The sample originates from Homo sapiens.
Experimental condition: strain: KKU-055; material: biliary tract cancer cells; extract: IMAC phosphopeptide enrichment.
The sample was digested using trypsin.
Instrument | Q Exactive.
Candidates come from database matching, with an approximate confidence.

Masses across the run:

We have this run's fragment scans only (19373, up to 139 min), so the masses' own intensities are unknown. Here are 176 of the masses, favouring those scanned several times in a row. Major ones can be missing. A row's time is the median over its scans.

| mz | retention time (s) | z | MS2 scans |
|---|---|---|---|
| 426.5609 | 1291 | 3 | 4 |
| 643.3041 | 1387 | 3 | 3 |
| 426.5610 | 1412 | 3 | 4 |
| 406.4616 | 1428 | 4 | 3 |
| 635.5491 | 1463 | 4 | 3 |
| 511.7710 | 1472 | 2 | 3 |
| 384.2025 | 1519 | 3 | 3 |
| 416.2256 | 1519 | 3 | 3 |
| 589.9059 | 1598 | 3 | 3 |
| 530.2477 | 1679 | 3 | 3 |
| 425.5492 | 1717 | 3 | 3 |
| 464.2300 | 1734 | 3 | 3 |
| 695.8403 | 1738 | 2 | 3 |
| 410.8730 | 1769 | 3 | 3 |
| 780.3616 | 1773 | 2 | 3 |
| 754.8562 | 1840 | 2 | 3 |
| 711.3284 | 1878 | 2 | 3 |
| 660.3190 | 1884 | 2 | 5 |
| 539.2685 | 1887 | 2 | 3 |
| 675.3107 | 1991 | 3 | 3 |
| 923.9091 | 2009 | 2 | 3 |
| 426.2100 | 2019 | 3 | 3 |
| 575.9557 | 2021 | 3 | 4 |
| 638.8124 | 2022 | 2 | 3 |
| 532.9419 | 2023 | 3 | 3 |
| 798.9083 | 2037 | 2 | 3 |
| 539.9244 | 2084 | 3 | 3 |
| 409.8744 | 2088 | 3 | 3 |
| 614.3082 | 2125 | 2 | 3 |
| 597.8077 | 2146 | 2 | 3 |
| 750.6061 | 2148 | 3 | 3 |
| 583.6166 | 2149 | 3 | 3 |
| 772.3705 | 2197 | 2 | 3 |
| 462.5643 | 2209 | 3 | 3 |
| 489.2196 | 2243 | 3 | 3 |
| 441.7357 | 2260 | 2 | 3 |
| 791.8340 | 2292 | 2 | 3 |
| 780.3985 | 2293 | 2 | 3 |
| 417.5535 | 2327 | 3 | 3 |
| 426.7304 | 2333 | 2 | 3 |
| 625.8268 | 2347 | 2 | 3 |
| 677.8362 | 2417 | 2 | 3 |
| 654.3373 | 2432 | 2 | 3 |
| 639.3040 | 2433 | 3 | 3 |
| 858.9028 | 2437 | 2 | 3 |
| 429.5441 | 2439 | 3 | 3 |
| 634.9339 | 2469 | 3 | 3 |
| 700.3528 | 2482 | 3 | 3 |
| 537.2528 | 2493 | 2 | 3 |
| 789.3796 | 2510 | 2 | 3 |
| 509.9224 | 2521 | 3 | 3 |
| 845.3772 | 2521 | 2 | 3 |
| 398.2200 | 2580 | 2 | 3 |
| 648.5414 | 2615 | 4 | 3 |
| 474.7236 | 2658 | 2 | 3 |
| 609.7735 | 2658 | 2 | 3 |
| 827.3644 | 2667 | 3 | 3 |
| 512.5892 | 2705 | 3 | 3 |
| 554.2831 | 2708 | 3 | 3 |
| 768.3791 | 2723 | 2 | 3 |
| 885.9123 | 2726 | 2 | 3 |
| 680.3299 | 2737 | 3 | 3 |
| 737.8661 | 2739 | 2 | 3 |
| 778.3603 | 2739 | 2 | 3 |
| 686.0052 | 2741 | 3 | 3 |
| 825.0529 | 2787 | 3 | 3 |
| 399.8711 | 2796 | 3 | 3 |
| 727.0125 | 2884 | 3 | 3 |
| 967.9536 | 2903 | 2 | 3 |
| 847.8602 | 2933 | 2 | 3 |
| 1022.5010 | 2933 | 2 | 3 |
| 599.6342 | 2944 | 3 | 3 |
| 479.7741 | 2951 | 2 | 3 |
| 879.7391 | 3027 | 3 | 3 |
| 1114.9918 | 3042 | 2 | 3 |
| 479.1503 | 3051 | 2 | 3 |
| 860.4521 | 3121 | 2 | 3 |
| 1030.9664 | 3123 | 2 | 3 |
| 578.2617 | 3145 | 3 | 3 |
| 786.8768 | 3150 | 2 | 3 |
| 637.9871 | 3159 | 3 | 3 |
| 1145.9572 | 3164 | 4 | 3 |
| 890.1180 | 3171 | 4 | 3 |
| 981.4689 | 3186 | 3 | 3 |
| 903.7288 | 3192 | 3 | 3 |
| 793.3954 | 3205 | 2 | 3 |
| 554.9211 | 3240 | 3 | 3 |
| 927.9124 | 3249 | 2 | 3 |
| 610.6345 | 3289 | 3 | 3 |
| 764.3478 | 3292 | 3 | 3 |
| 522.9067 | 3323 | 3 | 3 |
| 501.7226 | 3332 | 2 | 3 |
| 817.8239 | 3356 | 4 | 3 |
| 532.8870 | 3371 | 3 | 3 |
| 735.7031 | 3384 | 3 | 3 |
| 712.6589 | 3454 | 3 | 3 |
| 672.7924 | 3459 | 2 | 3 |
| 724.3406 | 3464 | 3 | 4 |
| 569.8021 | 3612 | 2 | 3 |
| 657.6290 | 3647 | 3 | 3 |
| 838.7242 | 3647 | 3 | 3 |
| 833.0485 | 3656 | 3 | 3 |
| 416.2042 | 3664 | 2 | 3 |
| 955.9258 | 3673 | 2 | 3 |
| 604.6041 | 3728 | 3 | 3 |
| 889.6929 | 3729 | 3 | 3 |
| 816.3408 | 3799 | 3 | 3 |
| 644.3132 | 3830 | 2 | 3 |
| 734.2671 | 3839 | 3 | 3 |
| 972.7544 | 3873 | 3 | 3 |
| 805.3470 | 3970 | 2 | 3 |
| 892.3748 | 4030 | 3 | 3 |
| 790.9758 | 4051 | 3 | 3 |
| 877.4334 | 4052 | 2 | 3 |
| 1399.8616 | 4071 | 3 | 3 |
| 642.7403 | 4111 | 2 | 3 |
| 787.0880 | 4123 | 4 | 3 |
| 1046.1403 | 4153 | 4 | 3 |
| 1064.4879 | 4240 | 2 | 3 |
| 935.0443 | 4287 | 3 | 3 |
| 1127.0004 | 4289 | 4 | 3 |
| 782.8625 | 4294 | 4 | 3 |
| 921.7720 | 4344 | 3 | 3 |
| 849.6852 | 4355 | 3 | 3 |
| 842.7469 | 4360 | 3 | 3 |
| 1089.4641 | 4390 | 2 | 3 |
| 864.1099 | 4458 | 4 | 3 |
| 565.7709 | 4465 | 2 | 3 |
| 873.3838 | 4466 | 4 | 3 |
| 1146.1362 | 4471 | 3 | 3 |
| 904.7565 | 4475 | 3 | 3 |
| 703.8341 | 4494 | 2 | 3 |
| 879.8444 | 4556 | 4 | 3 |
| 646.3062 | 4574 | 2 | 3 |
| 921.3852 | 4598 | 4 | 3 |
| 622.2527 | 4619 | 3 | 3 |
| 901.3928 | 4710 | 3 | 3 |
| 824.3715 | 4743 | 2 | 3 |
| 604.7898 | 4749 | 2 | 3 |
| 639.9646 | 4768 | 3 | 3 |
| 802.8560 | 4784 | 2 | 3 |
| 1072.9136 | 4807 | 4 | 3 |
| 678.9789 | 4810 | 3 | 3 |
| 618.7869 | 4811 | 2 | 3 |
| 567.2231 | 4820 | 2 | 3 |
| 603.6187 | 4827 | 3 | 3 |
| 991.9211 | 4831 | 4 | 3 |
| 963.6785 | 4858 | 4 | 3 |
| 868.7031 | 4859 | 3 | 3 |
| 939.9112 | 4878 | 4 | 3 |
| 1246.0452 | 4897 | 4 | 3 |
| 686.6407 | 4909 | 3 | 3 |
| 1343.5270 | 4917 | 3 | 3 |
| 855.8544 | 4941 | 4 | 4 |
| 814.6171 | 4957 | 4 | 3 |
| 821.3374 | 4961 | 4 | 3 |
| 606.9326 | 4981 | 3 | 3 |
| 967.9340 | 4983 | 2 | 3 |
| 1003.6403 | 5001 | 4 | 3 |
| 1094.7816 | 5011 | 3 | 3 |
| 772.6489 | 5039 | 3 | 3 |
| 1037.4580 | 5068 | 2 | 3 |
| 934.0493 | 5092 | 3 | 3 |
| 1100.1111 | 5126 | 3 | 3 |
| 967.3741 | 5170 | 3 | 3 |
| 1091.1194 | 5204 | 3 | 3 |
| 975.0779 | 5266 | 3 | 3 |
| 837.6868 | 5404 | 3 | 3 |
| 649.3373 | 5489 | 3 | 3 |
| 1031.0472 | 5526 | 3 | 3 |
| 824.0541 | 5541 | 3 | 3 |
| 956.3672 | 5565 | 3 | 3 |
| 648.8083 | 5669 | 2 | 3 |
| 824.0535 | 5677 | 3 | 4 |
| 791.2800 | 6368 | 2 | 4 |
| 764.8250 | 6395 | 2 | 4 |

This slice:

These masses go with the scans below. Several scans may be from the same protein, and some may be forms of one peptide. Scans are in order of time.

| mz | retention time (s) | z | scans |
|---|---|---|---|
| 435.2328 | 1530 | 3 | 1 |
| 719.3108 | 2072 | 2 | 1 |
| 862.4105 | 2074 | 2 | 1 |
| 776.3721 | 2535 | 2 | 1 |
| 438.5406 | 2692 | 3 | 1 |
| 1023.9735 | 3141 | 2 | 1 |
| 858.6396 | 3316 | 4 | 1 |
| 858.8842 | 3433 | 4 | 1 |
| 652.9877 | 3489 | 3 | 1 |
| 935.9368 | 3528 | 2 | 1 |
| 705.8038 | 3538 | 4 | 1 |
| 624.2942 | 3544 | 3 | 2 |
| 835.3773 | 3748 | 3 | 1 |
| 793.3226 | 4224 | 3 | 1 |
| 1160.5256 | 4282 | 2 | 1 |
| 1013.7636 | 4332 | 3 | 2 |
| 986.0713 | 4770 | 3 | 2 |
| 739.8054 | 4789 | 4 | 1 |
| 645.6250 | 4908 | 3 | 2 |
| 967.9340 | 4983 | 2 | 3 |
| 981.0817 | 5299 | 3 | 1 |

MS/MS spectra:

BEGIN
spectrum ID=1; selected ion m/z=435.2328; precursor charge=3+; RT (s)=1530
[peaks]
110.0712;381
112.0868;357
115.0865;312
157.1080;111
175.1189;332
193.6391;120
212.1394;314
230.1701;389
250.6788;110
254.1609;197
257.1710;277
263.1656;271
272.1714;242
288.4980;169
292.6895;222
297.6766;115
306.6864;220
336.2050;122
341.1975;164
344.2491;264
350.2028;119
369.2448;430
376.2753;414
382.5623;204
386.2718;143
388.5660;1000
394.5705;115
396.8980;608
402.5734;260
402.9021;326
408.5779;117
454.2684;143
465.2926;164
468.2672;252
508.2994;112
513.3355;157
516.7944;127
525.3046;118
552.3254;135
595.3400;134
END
Sequence: [TMT6plex]-RPES[Phospho]PRPR
Certainty: confident
Assignments: 112.09 = imm. R-NH3, 157.11 = y1-H2O, 175.12 = y1, 193.64 = b1++, 230.17 = intact tag, 254.16 = y2-H2O, 263.17 = y4++, 272.17 = y2, 306.69 = b3++, 341.20 = b4-H3PO4++, 386.27 = b1, 402.57 = precursor-H3PO4+++, 508.30 = y4-NH3, 595.34 = b3-NH3

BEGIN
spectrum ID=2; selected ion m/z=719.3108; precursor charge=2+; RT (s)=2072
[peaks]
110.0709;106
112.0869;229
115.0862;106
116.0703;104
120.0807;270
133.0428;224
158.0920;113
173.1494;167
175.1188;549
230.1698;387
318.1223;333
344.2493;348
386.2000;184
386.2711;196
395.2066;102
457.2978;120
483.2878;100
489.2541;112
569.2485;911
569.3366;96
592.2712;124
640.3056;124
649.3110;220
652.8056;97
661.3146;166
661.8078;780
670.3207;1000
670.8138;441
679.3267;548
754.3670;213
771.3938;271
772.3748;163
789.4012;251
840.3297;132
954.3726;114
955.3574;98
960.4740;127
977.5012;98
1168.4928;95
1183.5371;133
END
Sequence: [TMT6plex]-RNS[Phospho]SDSFC[Carbamidomethyl]R
Certainty: tentative
Other contenders: [TMT6plex]-RNSS[Phospho]DSFC[Carbamidomethyl]R (tentative)
Too few site-determining ions to place the modification firmly.
Assignments (best match): 112.09 = imm. R-NH3, 120.08 = imm. F, 133.04 = imm. C(cam), 158.09 = y1-NH3, 175.12 = y1, 230.17 = intact tag, 318.12 = y2-NH3, 386.20 = b5-H3PO4++, 386.27 = b1, 483.29 = b2-NH3, 569.25 = y4, 569.34 = b3-H3PO4, 649.31 = b3-H2O, 670.32 = precursor-H3PO4++, 771.39 = b5-H3PO4, 840.33 = y7-H3PO4, 954.37 = y8-H3PO4

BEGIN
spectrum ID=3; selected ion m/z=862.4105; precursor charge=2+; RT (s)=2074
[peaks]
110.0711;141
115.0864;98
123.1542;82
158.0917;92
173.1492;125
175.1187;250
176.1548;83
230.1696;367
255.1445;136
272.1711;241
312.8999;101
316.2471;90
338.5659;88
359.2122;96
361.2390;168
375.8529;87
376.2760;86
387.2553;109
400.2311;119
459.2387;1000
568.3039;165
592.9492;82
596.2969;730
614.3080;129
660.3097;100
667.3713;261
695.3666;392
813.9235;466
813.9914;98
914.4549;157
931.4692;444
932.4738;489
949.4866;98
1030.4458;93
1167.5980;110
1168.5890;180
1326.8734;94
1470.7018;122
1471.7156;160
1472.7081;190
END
Sequence: [TMT6plex]-GGDHVPVS[Phospho]HEQPR
Certainty: confident
Assignments: 110.07 = imm. H, 158.09 = y1-NH3, 175.12 = y1, 230.17 = intact tag, 255.14 = y2-NH3, 272.17 = y2, 400.23 = y3, 459.24 = b3, 568.30 = a4, 596.30 = b4, 667.37 = a5, 695.37 = b5, 931.47 = y8-H3PO4, 932.47 = y8-H3PO4 isotope, 1167.60 = y10-H3PO4

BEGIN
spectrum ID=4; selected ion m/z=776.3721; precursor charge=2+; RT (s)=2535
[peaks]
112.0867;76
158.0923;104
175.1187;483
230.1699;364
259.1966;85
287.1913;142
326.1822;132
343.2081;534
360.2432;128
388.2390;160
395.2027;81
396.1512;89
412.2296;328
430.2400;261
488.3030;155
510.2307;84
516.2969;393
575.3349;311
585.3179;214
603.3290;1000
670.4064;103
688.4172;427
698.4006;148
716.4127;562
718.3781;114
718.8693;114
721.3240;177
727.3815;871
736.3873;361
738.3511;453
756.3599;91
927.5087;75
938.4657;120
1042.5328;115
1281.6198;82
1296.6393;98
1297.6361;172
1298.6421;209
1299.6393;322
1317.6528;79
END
Sequence: [TMT6plex]-GTQSIPNDS[Phospho]PAR
Certainty: confident
Assignments: 112.09 = imm. R-NH3, 158.09 = y1-NH3, 175.12 = y1, 230.17 = intact tag, 259.20 = a1, 287.19 = b1, 326.18 = y3-NH3, 343.21 = y3, 360.24 = a2, 388.24 = b2, 412.23 = y4-H3PO4, 488.30 = a3, 516.30 = b3, 575.33 = a4, 585.32 = b4-H2O, 603.33 = b4, 688.42 = a5, 698.40 = b5-H2O, 716.41 = b5, 727.38 = precursor-H3PO4++, 738.35 = y7-H3PO4, 927.51 = b7, 938.47 = y9-H3PO4, 1042.53 = b8

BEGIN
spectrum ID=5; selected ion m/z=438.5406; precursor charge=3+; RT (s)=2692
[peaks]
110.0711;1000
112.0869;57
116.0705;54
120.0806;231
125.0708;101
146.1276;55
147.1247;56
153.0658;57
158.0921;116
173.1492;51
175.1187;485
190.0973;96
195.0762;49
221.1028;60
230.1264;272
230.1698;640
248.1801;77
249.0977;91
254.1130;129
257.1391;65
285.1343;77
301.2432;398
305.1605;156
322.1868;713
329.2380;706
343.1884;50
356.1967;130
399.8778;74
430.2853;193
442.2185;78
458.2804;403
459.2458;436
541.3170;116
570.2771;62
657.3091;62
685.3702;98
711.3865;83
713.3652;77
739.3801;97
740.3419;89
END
Sequence: [TMT6plex]-VETS[Phospho]EHFR
Certainty: leaning
Other contenders: [TMT6plex]-VET[Phospho]SEHFR (doubtful)
Too few site-determining ions to place the modification firmly.
Assignments (best match): 110.07 = imm. H, 112.09 = imm. R-NH3, 120.08 = imm. F, 158.09 = y1-NH3, 175.12 = y1, 230.13 = y3++, 230.17 = intact tag, 257.14 = int(HF-CO), 285.13 = int(HF), 301.24 = a1, 305.16 = y2-NH3, 322.19 = y2, 329.24 = b1, 430.29 = a2, 442.22 = y3-NH3, 458.28 = b2, 459.25 = y3, 541.32 = b3-H2O, 570.28 = y4-H2O, 657.31 = y5-H3PO4

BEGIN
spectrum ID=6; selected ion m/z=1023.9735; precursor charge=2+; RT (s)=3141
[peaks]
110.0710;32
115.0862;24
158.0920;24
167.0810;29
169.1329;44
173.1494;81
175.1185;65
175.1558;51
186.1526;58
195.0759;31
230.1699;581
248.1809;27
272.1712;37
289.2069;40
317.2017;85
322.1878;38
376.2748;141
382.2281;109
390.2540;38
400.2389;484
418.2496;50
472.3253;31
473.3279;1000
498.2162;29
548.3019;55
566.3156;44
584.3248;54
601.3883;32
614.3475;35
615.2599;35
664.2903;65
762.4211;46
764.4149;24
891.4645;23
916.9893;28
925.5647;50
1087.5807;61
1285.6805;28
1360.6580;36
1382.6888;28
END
Sequence: [TMT6plex]-ST[Phospho]PS[Phospho]PTPVESSDPK[TMT6plex]
Certainty: leaning
Other contenders: [TMT6plex]-ST[Phospho]PSPT[Phospho]PVESSDPK[TMT6plex] (doubtful); [TMT6plex]-STPS[Phospho]PT[Phospho]PVESSDPK[TMT6plex] (doubtful)
Too few site-determining ions to place the modification firmly.
Assignments (best match): 230.17 = intact tag, 289.21 = a1, 317.20 = b1, 376.27 = y1, 400.24 = b2-H3PO4, 473.33 = y2, 498.22 = b2, 615.26 = int(PVESSD), 664.29 = b4-H3PO4, 762.42 = y5, 891.46 = y6, 1087.58 = y8, 1285.68 = y10

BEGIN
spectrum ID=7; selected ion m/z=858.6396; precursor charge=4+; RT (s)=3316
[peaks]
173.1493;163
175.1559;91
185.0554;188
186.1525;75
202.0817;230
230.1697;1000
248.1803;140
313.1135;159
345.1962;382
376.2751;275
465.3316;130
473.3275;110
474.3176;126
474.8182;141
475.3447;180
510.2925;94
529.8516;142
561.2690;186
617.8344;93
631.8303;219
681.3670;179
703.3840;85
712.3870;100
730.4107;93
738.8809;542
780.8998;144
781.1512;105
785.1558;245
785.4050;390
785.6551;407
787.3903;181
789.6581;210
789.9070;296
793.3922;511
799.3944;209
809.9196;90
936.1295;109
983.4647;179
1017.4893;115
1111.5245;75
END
Sequence: [TMT6plex]-ESDTK[TMT6plex]NEVNGTS[Phospho]EDIK[TMT6plex]SEGDTQS[Phospho]N
Certainty: doubtful
Other contenders: [TMT6plex]-ESDTK[TMT6plex]NEVNGTSEDIK[TMT6plex]S[Phospho]EGDTQS[Phospho]N (doubtful); [TMT6plex]-ESDTK[TMT6plex]NEVNGT[Phospho]SEDIK[TMT6plex]SEGDTQS[Phospho]N (doubtful); [TMT6plex]-ESDTK[TMT6plex]NEVNGTSEDIK[TMT6plex]SEGDT[Phospho]QS[Phospho]N (doubtful)
Too few site-determining ions to place the modification firmly.
Assignments (best match): 202.08 = y2-H3PO4, 230.17 = intact tag, 510.29 = b5++, 561.27 = b3, 631.83 = b7++, 681.37 = b8++

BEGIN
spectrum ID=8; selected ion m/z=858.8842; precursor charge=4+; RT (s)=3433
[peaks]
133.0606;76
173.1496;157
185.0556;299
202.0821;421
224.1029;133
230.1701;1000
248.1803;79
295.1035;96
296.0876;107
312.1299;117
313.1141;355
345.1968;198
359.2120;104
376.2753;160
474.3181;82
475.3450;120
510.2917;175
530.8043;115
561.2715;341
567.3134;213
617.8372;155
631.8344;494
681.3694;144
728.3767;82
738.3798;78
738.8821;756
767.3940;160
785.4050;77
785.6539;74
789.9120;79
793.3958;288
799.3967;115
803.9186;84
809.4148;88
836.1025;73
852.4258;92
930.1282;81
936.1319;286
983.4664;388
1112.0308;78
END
Sequence: [TMT6plex]-ESDTK[TMT6plex]NEVN[Deamidated]GTSEDIK[TMT6plex]S[Phospho]EGDT[Phospho]QSN
Certainty: fairly confident
Assignments: 133.06 = y1, 202.08 = y2-H2O, 230.17 = intact tag, 359.21 = b1, 510.29 = b5++, 561.27 = b3, 567.31 = b6++, 631.83 = b7++, 681.37 = b8++, 738.88 = b9++, 767.39 = b10++, 852.43 = b12-H2O++, 983.47 = b14++

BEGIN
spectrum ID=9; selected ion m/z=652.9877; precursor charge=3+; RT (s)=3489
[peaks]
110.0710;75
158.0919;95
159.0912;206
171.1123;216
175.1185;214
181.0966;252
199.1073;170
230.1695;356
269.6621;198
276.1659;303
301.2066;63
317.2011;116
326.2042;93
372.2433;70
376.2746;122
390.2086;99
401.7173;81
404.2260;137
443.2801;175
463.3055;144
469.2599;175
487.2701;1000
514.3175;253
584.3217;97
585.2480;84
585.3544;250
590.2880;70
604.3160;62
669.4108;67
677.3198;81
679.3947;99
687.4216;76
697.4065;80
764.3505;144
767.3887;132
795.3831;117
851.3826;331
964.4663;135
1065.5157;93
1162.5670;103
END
Sequence: [TMT6plex]-SST[Phospho]PLPTISSSAENTR
Certainty: fairly confident
Other contenders: [TMT6plex]-SS[Phospho]TPLPTISSSAENTR (doubtful)
Too few site-determining ions to place the modification firmly.
Assignments (best match): 158.09 = y1-NH3, 171.11 = int(PT-CO), 175.12 = y1, 181.10 = int(PT-H2O), 199.11 = int(PT), 230.17 = intact tag, 276.17 = y2, 317.20 = b1, 390.21 = y3, 487.27 = b3-H3PO4, 584.32 = b4-H3PO4, 585.25 = b3, 590.29 = y5, 677.32 = y6, 697.41 = b5-H3PO4, 764.35 = y7, 767.39 = a5, 795.38 = b5, 851.38 = y8, 964.47 = y9, 1065.52 = y10, 1162.57 = y11

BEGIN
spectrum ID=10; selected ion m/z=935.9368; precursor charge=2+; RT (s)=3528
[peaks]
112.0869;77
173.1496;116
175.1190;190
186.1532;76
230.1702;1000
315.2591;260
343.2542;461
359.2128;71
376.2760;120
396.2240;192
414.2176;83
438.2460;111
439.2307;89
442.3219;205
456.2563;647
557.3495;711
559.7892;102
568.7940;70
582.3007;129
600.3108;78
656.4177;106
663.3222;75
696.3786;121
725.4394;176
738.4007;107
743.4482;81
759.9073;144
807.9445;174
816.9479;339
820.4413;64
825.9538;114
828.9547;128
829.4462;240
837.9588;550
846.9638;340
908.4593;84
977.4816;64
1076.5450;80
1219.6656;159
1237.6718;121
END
Sequence: [TMT6plex]-LVDVS[Phospho]PDRGS[Phospho]PPSR
Certainty: confident
Assignments: 112.09 = imm. R-NH3, 175.12 = y1, 230.17 = intact tag, 315.26 = a1, 343.25 = b1, 438.25 = y4-H2O, 439.23 = y4-NH3, 442.32 = b2, 456.26 = y4, 557.35 = b3, 582.30 = y6-H3PO4, 656.42 = b4, 725.44 = b5-H3PO4, 738.40 = y7-H3PO4

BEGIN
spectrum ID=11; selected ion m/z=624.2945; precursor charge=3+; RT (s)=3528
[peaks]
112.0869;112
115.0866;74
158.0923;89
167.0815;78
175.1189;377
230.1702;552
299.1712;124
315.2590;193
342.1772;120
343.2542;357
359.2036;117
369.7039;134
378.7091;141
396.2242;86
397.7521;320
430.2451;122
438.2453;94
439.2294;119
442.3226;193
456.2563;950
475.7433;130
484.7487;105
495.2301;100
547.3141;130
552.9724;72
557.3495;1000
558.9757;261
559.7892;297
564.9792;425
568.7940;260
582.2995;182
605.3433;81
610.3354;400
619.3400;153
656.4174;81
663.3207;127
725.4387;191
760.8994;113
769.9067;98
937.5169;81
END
The same neutral mass as scan 10, at another charge and at about the same time. The peaks in common include that scan's b1, b2, b3, b4, y1 and y4.
Sequence: [TMT6plex]-LVDVS[Phospho]PDRGS[Phospho]PPSR
Certainty: confident
Assignments: 112.09 = imm. R-NH3, 158.09 = y1-NH3, 175.12 = y1, 230.17 = intact tag, 315.26 = a1, 342.18 = y3-NH3, 343.25 = b1, 359.20 = y3, 369.70 = y7-H3PO4++, 438.25 = y4-H2O, 439.23 = y4-NH3, 442.32 = b2, 456.26 = y4, 475.74 = y9-H3PO4++, 547.31 = b8-H3PO4++, 557.35 = b3, 582.30 = y6-H3PO4, 656.42 = b4, 725.44 = b5-H3PO4, 937.52 = b7-H3PO4

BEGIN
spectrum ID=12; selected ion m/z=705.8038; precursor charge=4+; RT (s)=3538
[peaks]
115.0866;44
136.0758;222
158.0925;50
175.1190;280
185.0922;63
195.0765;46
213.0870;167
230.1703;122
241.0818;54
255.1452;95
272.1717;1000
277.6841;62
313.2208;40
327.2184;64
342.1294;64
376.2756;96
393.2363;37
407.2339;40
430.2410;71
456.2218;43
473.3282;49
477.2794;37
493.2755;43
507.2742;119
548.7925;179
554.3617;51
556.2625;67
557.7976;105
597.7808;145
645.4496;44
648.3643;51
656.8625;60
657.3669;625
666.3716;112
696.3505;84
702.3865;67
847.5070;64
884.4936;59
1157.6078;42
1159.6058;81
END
Sequence: [TMT6plex]-RVS[Phospho]VC[Carbamidomethyl]AETYNPDEEEEDTDPR
Certainty: fairly confident
Assignments: 136.08 = imm. Y, 158.09 = y1-NH3, 175.12 = y1, 185.09 = int(PD-CO), 213.09 = int(PD), 230.17 = intact tag, 255.15 = y2-NH3, 272.17 = y2, 277.68 = b3-H3PO4++, 327.22 = b4-H3PO4++, 342.13 = int(PDE), 407.23 = b5-H3PO4++, 456.22 = b5++, 507.27 = b7-H3PO4++, 554.36 = b3-H3PO4, 556.26 = b7++, 557.80 = b8-H3PO4++, 597.78 = b8-H2O++, 696.35 = b10-H3PO4++, 884.49 = b6-H3PO4

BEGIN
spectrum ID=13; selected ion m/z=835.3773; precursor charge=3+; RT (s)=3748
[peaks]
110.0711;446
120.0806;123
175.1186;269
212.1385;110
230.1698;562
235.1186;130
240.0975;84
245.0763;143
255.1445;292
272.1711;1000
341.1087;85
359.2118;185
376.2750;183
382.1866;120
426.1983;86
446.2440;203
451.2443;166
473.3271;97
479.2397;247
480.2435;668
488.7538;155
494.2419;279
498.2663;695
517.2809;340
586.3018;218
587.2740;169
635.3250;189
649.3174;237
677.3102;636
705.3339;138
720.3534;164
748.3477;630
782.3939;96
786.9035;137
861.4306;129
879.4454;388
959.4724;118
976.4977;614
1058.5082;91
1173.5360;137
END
Sequence: [TMT6plex]-ESAC[Carbamidomethyl]ALS[Phospho]GADEQPPFHPEPR
Certainty: confident
Assignments: 110.07 = imm. H, 120.08 = imm. F, 175.12 = y1, 230.17 = intact tag, 235.12 = int(HP), 245.08 = int(DE), 255.14 = y2-NH3, 272.17 = y2, 359.21 = b1, 382.19 = int(PFH), 446.24 = b2, 479.24 = int(PPFH), 480.24 = y8-NH3++, 488.75 = y8++, 498.27 = y4, 517.28 = b3, 635.33 = y5, 649.32 = a4, 677.31 = b4, 705.33 = int(PPFHPE), 720.35 = a5, 748.35 = b5, 782.39 = y6, 861.43 = b6, 879.45 = y7, 959.47 = y8-NH3, 976.50 = y8, 1058.51 = b9-H3PO4, 1173.54 = b10-H3PO4

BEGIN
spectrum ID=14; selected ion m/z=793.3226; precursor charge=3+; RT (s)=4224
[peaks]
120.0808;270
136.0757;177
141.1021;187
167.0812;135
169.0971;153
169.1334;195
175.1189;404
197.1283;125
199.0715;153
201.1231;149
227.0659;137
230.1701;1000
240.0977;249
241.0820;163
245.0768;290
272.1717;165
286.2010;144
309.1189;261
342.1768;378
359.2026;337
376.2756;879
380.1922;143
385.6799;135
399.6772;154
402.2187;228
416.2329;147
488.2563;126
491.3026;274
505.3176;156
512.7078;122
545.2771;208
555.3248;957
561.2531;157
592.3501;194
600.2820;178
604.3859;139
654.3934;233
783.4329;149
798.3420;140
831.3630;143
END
Sequence: [TMT6plex]-GDS[Phospho]ES[Phospho]EEDEDLEVPVPSR
Certainty: fairly confident
Assignments: 175.12 = y1, 230.17 = intact tag, 342.18 = y3-NH3, 359.20 = y3, 402.22 = b2, 555.32 = y5, 600.28 = b4-H3PO4, 654.39 = y6, 783.43 = y7

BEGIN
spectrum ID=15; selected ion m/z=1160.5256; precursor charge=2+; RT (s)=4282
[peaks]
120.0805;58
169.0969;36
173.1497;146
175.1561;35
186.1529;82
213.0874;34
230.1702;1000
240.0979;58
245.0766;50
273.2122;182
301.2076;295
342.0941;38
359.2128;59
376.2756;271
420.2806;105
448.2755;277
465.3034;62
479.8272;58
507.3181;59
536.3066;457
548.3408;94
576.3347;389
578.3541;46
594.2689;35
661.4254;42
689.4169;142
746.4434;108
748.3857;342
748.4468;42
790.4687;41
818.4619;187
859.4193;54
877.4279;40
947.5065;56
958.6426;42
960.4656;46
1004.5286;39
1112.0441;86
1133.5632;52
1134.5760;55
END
Sequence: [TMT6plex]-AFQLEEGEET[Phospho]EPDC[Carbamidomethyl]K[TMT6plex]
Certainty: confident
Assignments: 120.08 = imm. F, 213.09 = int(PD), 230.17 = intact tag, 273.21 = a1, 301.21 = b1, 376.28 = y1, 420.28 = a2, 448.28 = b2, 536.31 = y2, 548.34 = a3, 576.33 = b3, 661.43 = a4, 689.42 = b4, 748.39 = y4, 790.47 = a5, 818.46 = b5, 859.42 = y5-H2O, 877.43 = y5, 947.51 = b6, 960.47 = y6-H3PO4, 1004.53 = b7, 1133.56 = b8, 1134.58 = b8 isotope

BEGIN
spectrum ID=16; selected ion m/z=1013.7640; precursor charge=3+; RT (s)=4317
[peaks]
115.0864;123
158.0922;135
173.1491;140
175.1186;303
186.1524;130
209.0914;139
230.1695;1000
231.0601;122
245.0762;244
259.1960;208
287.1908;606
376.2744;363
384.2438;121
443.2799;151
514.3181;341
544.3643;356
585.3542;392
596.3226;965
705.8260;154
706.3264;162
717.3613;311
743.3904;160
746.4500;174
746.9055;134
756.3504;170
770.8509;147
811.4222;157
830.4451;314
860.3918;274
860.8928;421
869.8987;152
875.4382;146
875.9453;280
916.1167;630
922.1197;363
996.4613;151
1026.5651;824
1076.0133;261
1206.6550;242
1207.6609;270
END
Sequence: [TMT6plex]-GPPDFS[Phospho]S[Phospho]DEEREPT[Phospho]PVLGSGAAAAGR
Certainty: fairly confident
Assignments: 158.09 = y1-NH3, 175.12 = y1, 230.17 = intact tag, 259.20 = a1, 287.19 = b1, 384.24 = b2, 596.32 = b4, 717.36 = y9, 743.39 = b5, 830.45 = y10, 875.44 = y18-H3PO4++, 875.95 = y18-H3PO4++ isotope, 1026.57 = y12, 1206.66 = y14-H3PO4, 1207.66 = y14-H3PO4 isotope

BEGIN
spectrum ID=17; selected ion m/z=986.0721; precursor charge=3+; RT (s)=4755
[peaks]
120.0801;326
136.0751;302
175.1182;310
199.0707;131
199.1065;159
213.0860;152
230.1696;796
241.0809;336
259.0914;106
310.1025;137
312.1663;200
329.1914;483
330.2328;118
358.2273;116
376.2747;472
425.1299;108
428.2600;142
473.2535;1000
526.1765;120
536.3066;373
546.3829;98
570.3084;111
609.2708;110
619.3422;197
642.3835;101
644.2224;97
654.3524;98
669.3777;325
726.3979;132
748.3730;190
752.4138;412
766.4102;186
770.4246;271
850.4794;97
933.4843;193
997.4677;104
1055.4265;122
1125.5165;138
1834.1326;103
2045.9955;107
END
Sequence: [TMT6plex]-QDPVTYIS[Phospho]ET[Phospho]DEEDDFM[Oxidation]C[Carbamidomethyl]K[TMT6plex]
Certainty: leaning
Other contenders: [TMT6plex]-QDPVTY[Phospho]IS[Phospho]ETDEEDDFM[Oxidation]C[Carbamidomethyl]K[TMT6plex] (doubtful)
Too few site-determining ions to place the modification firmly.
Assignments (best match): 120.08 = imm. F, 136.08 = imm. Y, 213.09 = int(DP), 230.17 = intact tag, 241.08 = int(EE-H2O), 259.09 = int(EE), 330.23 = a1, 358.23 = b1, 376.27 = y1, 473.25 = b2, 536.31 = y2, 570.31 = b3, 619.34 = y3-CH4SO, 669.38 = b4, 752.41 = b5-H2O, 766.41 = y4-CH4SO, 770.42 = b5, 933.48 = b6

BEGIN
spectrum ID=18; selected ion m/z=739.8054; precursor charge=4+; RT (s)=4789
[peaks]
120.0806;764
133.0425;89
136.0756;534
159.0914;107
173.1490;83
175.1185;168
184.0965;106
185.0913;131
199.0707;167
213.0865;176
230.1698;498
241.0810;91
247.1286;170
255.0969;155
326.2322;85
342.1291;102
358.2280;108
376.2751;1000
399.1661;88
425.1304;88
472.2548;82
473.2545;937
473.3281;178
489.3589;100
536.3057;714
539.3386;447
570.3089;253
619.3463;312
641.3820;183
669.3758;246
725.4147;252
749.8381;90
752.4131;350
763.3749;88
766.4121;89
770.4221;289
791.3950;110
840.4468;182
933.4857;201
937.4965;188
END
Sequence: [TMT6plex]-QDPVTYIS[Phospho]ET[Phospho]DEEDDFM[Oxidation]C[Carbamidomethyl]K[TMT6plex]
Certainty: leaning
Other contenders: [TMT6plex]-QDPVTY[Phospho]IS[Phospho]ETDEEDDFM[Oxidation]C[Carbamidomethyl]K[TMT6plex] (doubtful)
Too few site-determining ions to place the modification firmly.
Assignments (best match): 120.08 = imm. F, 133.04 = imm. C(cam), 136.08 = imm. Y, 185.09 = int(DP-CO), 213.09 = int(DP), 230.17 = intact tag, 358.23 = b1, 376.28 = y1, 473.25 = b2, 536.31 = y2, 570.31 = b3, 619.35 = y3-CH4SO, 641.38 = a4, 669.38 = b4, 752.41 = b5-H2O, 766.41 = y4-CH4SO, 770.42 = b5, 933.49 = b6

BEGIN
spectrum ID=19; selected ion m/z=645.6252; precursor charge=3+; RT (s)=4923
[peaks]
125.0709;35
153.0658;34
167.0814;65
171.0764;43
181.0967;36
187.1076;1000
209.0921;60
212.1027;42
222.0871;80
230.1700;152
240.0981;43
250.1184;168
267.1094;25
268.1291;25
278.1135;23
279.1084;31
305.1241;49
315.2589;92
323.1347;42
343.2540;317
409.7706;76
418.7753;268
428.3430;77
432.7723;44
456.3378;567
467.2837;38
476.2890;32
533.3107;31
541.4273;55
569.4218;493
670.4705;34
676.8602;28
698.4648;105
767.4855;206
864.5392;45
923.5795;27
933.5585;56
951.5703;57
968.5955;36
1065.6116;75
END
Sequence: [TMT6plex]-LIIES[Phospho]PSNTSS[Phospho]TEPA
Certainty: doubtful
Other contenders: [TMT6plex]-LIIES[Phospho]PSNTS[Phospho]STEPA (doubtful); [TMT6plex]-LIIES[Phospho]PSNTSST[Phospho]EPA (doubtful); [TMT6plex]-LIIES[Phospho]PSNT[Phospho]SSTEPA (doubtful)
Too few site-determining ions to place the modification firmly.
Assignments (best match): 187.11 = y2, 230.17 = intact tag, 315.26 = a1, 343.25 = b1, 428.34 = a2, 456.34 = b2, 541.43 = a3, 569.42 = b3, 670.47 = a4, 698.46 = b4, 767.49 = b5-H3PO4, 864.54 = b6-H3PO4, 951.57 = b7-H3PO4, 1065.61 = b8-H3PO4

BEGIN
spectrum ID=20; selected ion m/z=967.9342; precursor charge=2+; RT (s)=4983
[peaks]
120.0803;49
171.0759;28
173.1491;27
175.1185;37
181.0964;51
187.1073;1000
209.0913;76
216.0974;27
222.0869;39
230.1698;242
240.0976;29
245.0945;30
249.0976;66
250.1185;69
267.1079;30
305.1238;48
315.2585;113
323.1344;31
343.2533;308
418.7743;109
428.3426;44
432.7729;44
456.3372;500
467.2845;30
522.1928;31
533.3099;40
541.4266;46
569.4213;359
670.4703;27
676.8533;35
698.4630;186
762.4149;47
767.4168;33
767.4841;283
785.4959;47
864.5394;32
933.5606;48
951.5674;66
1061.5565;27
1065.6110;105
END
Sequence: [TMT6plex]-LIIES[Phospho]PSNTSS[Phospho]TEPA
Certainty: doubtful
Other contenders: [TMT6plex]-LIIES[Phospho]PSNTS[Phospho]STEPA (doubtful); [TMT6plex]-LIIESPS[Phospho]NTSS[Phospho]TEPA (doubtful); [TMT6plex]-LIIES[Phospho]PSNTSST[Phospho]EPA (doubtful)
Too few site-determining ions to place the modification firmly.
Assignments (best match): 187.11 = y2, 216.10 = int(NT), 230.17 = intact tag, 315.26 = a1, 343.25 = b1, 428.34 = a2, 456.34 = b2, 541.43 = a3, 569.42 = b3, 670.47 = a4, 698.46 = b4, 767.48 = b5-H3PO4, 864.54 = b6-H3PO4, 951.57 = b7-H3PO4, 1065.61 = b8-H3PO4

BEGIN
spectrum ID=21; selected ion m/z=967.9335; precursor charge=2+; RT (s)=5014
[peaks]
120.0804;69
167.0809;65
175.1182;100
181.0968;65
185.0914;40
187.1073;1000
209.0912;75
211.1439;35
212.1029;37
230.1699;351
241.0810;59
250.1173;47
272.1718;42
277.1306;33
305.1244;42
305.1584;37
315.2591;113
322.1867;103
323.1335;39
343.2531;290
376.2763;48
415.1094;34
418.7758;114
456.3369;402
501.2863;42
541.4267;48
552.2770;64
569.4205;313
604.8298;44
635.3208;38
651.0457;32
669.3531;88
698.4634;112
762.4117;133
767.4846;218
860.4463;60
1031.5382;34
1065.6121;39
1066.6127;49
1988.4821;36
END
Sequence: [TMT6plex]-LIIES[Phospho]PSNTSS[Phospho]TEPA
Certainty: doubtful
Other contenders: [TMT6plex]-LIIES[Phospho]PSNTS[Phospho]STEPA (doubtful); [TMT6plex]-LIIES[Phospho]PSNTSST[Phospho]EPA (doubtful); [TMT6plex]-LIIES[Phospho]PSNT[Phospho]SSTEPA (doubtful)
Too few site-determining ions to place the modification firmly.
Assignments (best match): 167.08 = int(PS-H2O), 185.09 = int(PS), 187.11 = y2, 230.17 = intact tag, 315.26 = a1, 343.25 = b1, 456.34 = b2, 541.43 = a3, 569.42 = b3, 698.46 = b4, 767.48 = b5-H3PO4, 1031.54 = b7-H2O, 1065.61 = b8-H3PO4, 1066.61 = b8-H3PO4 isotope

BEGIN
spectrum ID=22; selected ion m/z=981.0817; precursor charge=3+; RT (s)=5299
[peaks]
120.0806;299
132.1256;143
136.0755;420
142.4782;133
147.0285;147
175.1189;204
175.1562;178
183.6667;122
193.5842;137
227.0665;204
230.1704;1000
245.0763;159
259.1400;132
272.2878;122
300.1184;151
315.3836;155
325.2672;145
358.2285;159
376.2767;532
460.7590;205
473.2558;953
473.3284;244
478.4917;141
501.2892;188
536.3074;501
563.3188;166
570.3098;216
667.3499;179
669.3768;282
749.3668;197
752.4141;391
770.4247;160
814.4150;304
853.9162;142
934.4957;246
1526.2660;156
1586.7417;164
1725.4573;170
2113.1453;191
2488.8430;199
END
Sequence: [TMT6plex]-QDPVTY[Phospho]IS[Phospho]ETDEEDDFMC[Carbamidomethyl]K[TMT6plex] at M+1
Certainty: tentative
Other contenders: [TMT6plex]-QDPVTY[Phospho]ISET[Phospho]DEEDDFMC[Carbamidomethyl]K[TMT6plex] at M+1 (doubtful); [TMT6plex]-QDPVTYIS[Phospho]ET[Phospho]DEEDDFMC[Carbamidomethyl]K[TMT6plex] at M+1 (doubtful)
Too few site-determining ions to place the modification firmly.
Assignments (best match): 120.08 = imm. F, 136.08 = imm. Y, 227.07 = int(DE-H2O), 230.17 = intact tag, 245.08 = int(DE), 358.23 = b1, 376.28 = y1, 473.26 = b2, 536.31 = y2, 570.31 = b3, 667.35 = y3, 669.38 = b4, 752.41 = b5-H2O, 770.42 = b5, 814.42 = y4

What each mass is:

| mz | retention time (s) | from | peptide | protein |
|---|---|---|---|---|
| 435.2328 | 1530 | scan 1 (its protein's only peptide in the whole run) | [TMT6plex]-RPES[Phospho]PRPR | KDM6B (rests on one peptide) |
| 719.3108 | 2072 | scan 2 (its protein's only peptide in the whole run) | [TMT6plex]-RNS[Phospho]SDSFC[Carbamidomethyl]R (site uncertain) | TTC14 (rests on one peptide) |
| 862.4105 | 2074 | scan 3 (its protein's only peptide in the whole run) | [TMT6plex]-GGDHVPVS[Phospho]HEQPR | SLC38A10 (rests on one peptide) |
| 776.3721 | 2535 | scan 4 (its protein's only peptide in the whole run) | [TMT6plex]-GTQSIPNDS[Phospho]PAR | COPRS (rests on one peptide) |
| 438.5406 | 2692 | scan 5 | [TMT6plex]-VETS[Phospho]EHFR (site uncertain) | TMPO |
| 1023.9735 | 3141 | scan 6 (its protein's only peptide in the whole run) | [TMT6plex]-ST[Phospho]PS[Phospho]PTPVESSDPK[TMT6plex] (site uncertain) | ZNF358 (rests on one peptide) |
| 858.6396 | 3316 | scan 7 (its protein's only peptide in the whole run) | [TMT6plex]-ESDTK[TMT6plex]NEVNGTS[Phospho]EDIK[TMT6plex]SEGDTQS[Phospho]N (only a guess) | LUC7L3, if the peptide is right (rests on one peptide) |
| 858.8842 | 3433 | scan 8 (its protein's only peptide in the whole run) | [TMT6plex]-ESDTK[TMT6plex]NEVN[Deamidated]GTSEDIK[TMT6plex]S[Phospho]EGDT[Phospho]QSN | LUC7L3 (rests on one peptide) |
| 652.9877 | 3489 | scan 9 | [TMT6plex]-SST[Phospho]PLPTISSSAENTR (site uncertain) | TMPO |
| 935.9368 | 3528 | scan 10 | [TMT6plex]-LVDVS[Phospho]PDRGS[Phospho]PPSR | GTSE1 |
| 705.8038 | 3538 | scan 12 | [TMT6plex]-RVS[Phospho]VC[Carbamidomethyl]AETYNPDEEEEDTDPR | PRKAR2A |
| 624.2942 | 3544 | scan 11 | [TMT6plex]-LVDVS[Phospho]PDRGS[Phospho]PPSR | GTSE1 |
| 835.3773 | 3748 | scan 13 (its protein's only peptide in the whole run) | [TMT6plex]-ESAC[Carbamidomethyl]ALS[Phospho]GADEQPPFHPEPR | HOXB6 (rests on one peptide) |
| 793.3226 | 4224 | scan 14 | [TMT6plex]-GDS[Phospho]ES[Phospho]EEDEDLEVPVPSR | PRKAR2A |
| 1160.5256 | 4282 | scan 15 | [TMT6plex]-AFQLEEGEET[Phospho]EPDC[Carbamidomethyl]K[TMT6plex] | COIL |
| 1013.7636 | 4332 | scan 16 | [TMT6plex]-GPPDFS[Phospho]S[Phospho]DEEREPT[Phospho]PVLGSGAAAAGR | TMPO |
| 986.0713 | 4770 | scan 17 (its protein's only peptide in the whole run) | [TMT6plex]-QDPVTYIS[Phospho]ET[Phospho]DEEDDFM[Oxidation]C[Carbamidomethyl]K[TMT6plex] (site uncertain) | RFC1 (rests on one peptide) |
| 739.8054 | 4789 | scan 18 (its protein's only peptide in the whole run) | [TMT6plex]-QDPVTYIS[Phospho]ET[Phospho]DEEDDFM[Oxidation]C[Carbamidomethyl]K[TMT6plex] (site uncertain) | RFC1 (rests on one peptide) |
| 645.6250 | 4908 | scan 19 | [TMT6plex]-LIIES[Phospho]PSNTSS[Phospho]TEPA (site uncertain) | COIL |
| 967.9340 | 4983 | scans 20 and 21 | [TMT6plex]-LIIES[Phospho]PSNTSS[Phospho]TEPA (site uncertain) | COIL |
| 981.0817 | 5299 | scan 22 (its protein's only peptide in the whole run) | [TMT6plex]-QDPVTY[Phospho]IS[Phospho]ETDEEDDFMC[Carbamidomethyl]K[TMT6plex] at M+1 (site uncertain) | RFC1 (rests on one peptide) |

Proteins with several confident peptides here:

- Scans 5, 9 and 16: 3 peptides of Lamina-associated polypeptide 2, isoforms beta/gamma (TMPO, P42167). These scans cover residues 61-86, 158-173 and 262-269 of its 454 residues.
- Scans 12 and 14: 2 peptides of cAMP-dependent protein kinase type II-alpha regulatory subunit (PRKAR2A, P13861). These scans cover residues 76-93 and 97-117 of its 404 residues.
- Scans 15, 19 and 21: 2 peptides of Coilin (COIL, P38432). These scans cover residues 113-127 and 562-576 of its 576 residues. Scan 20 may belong here too.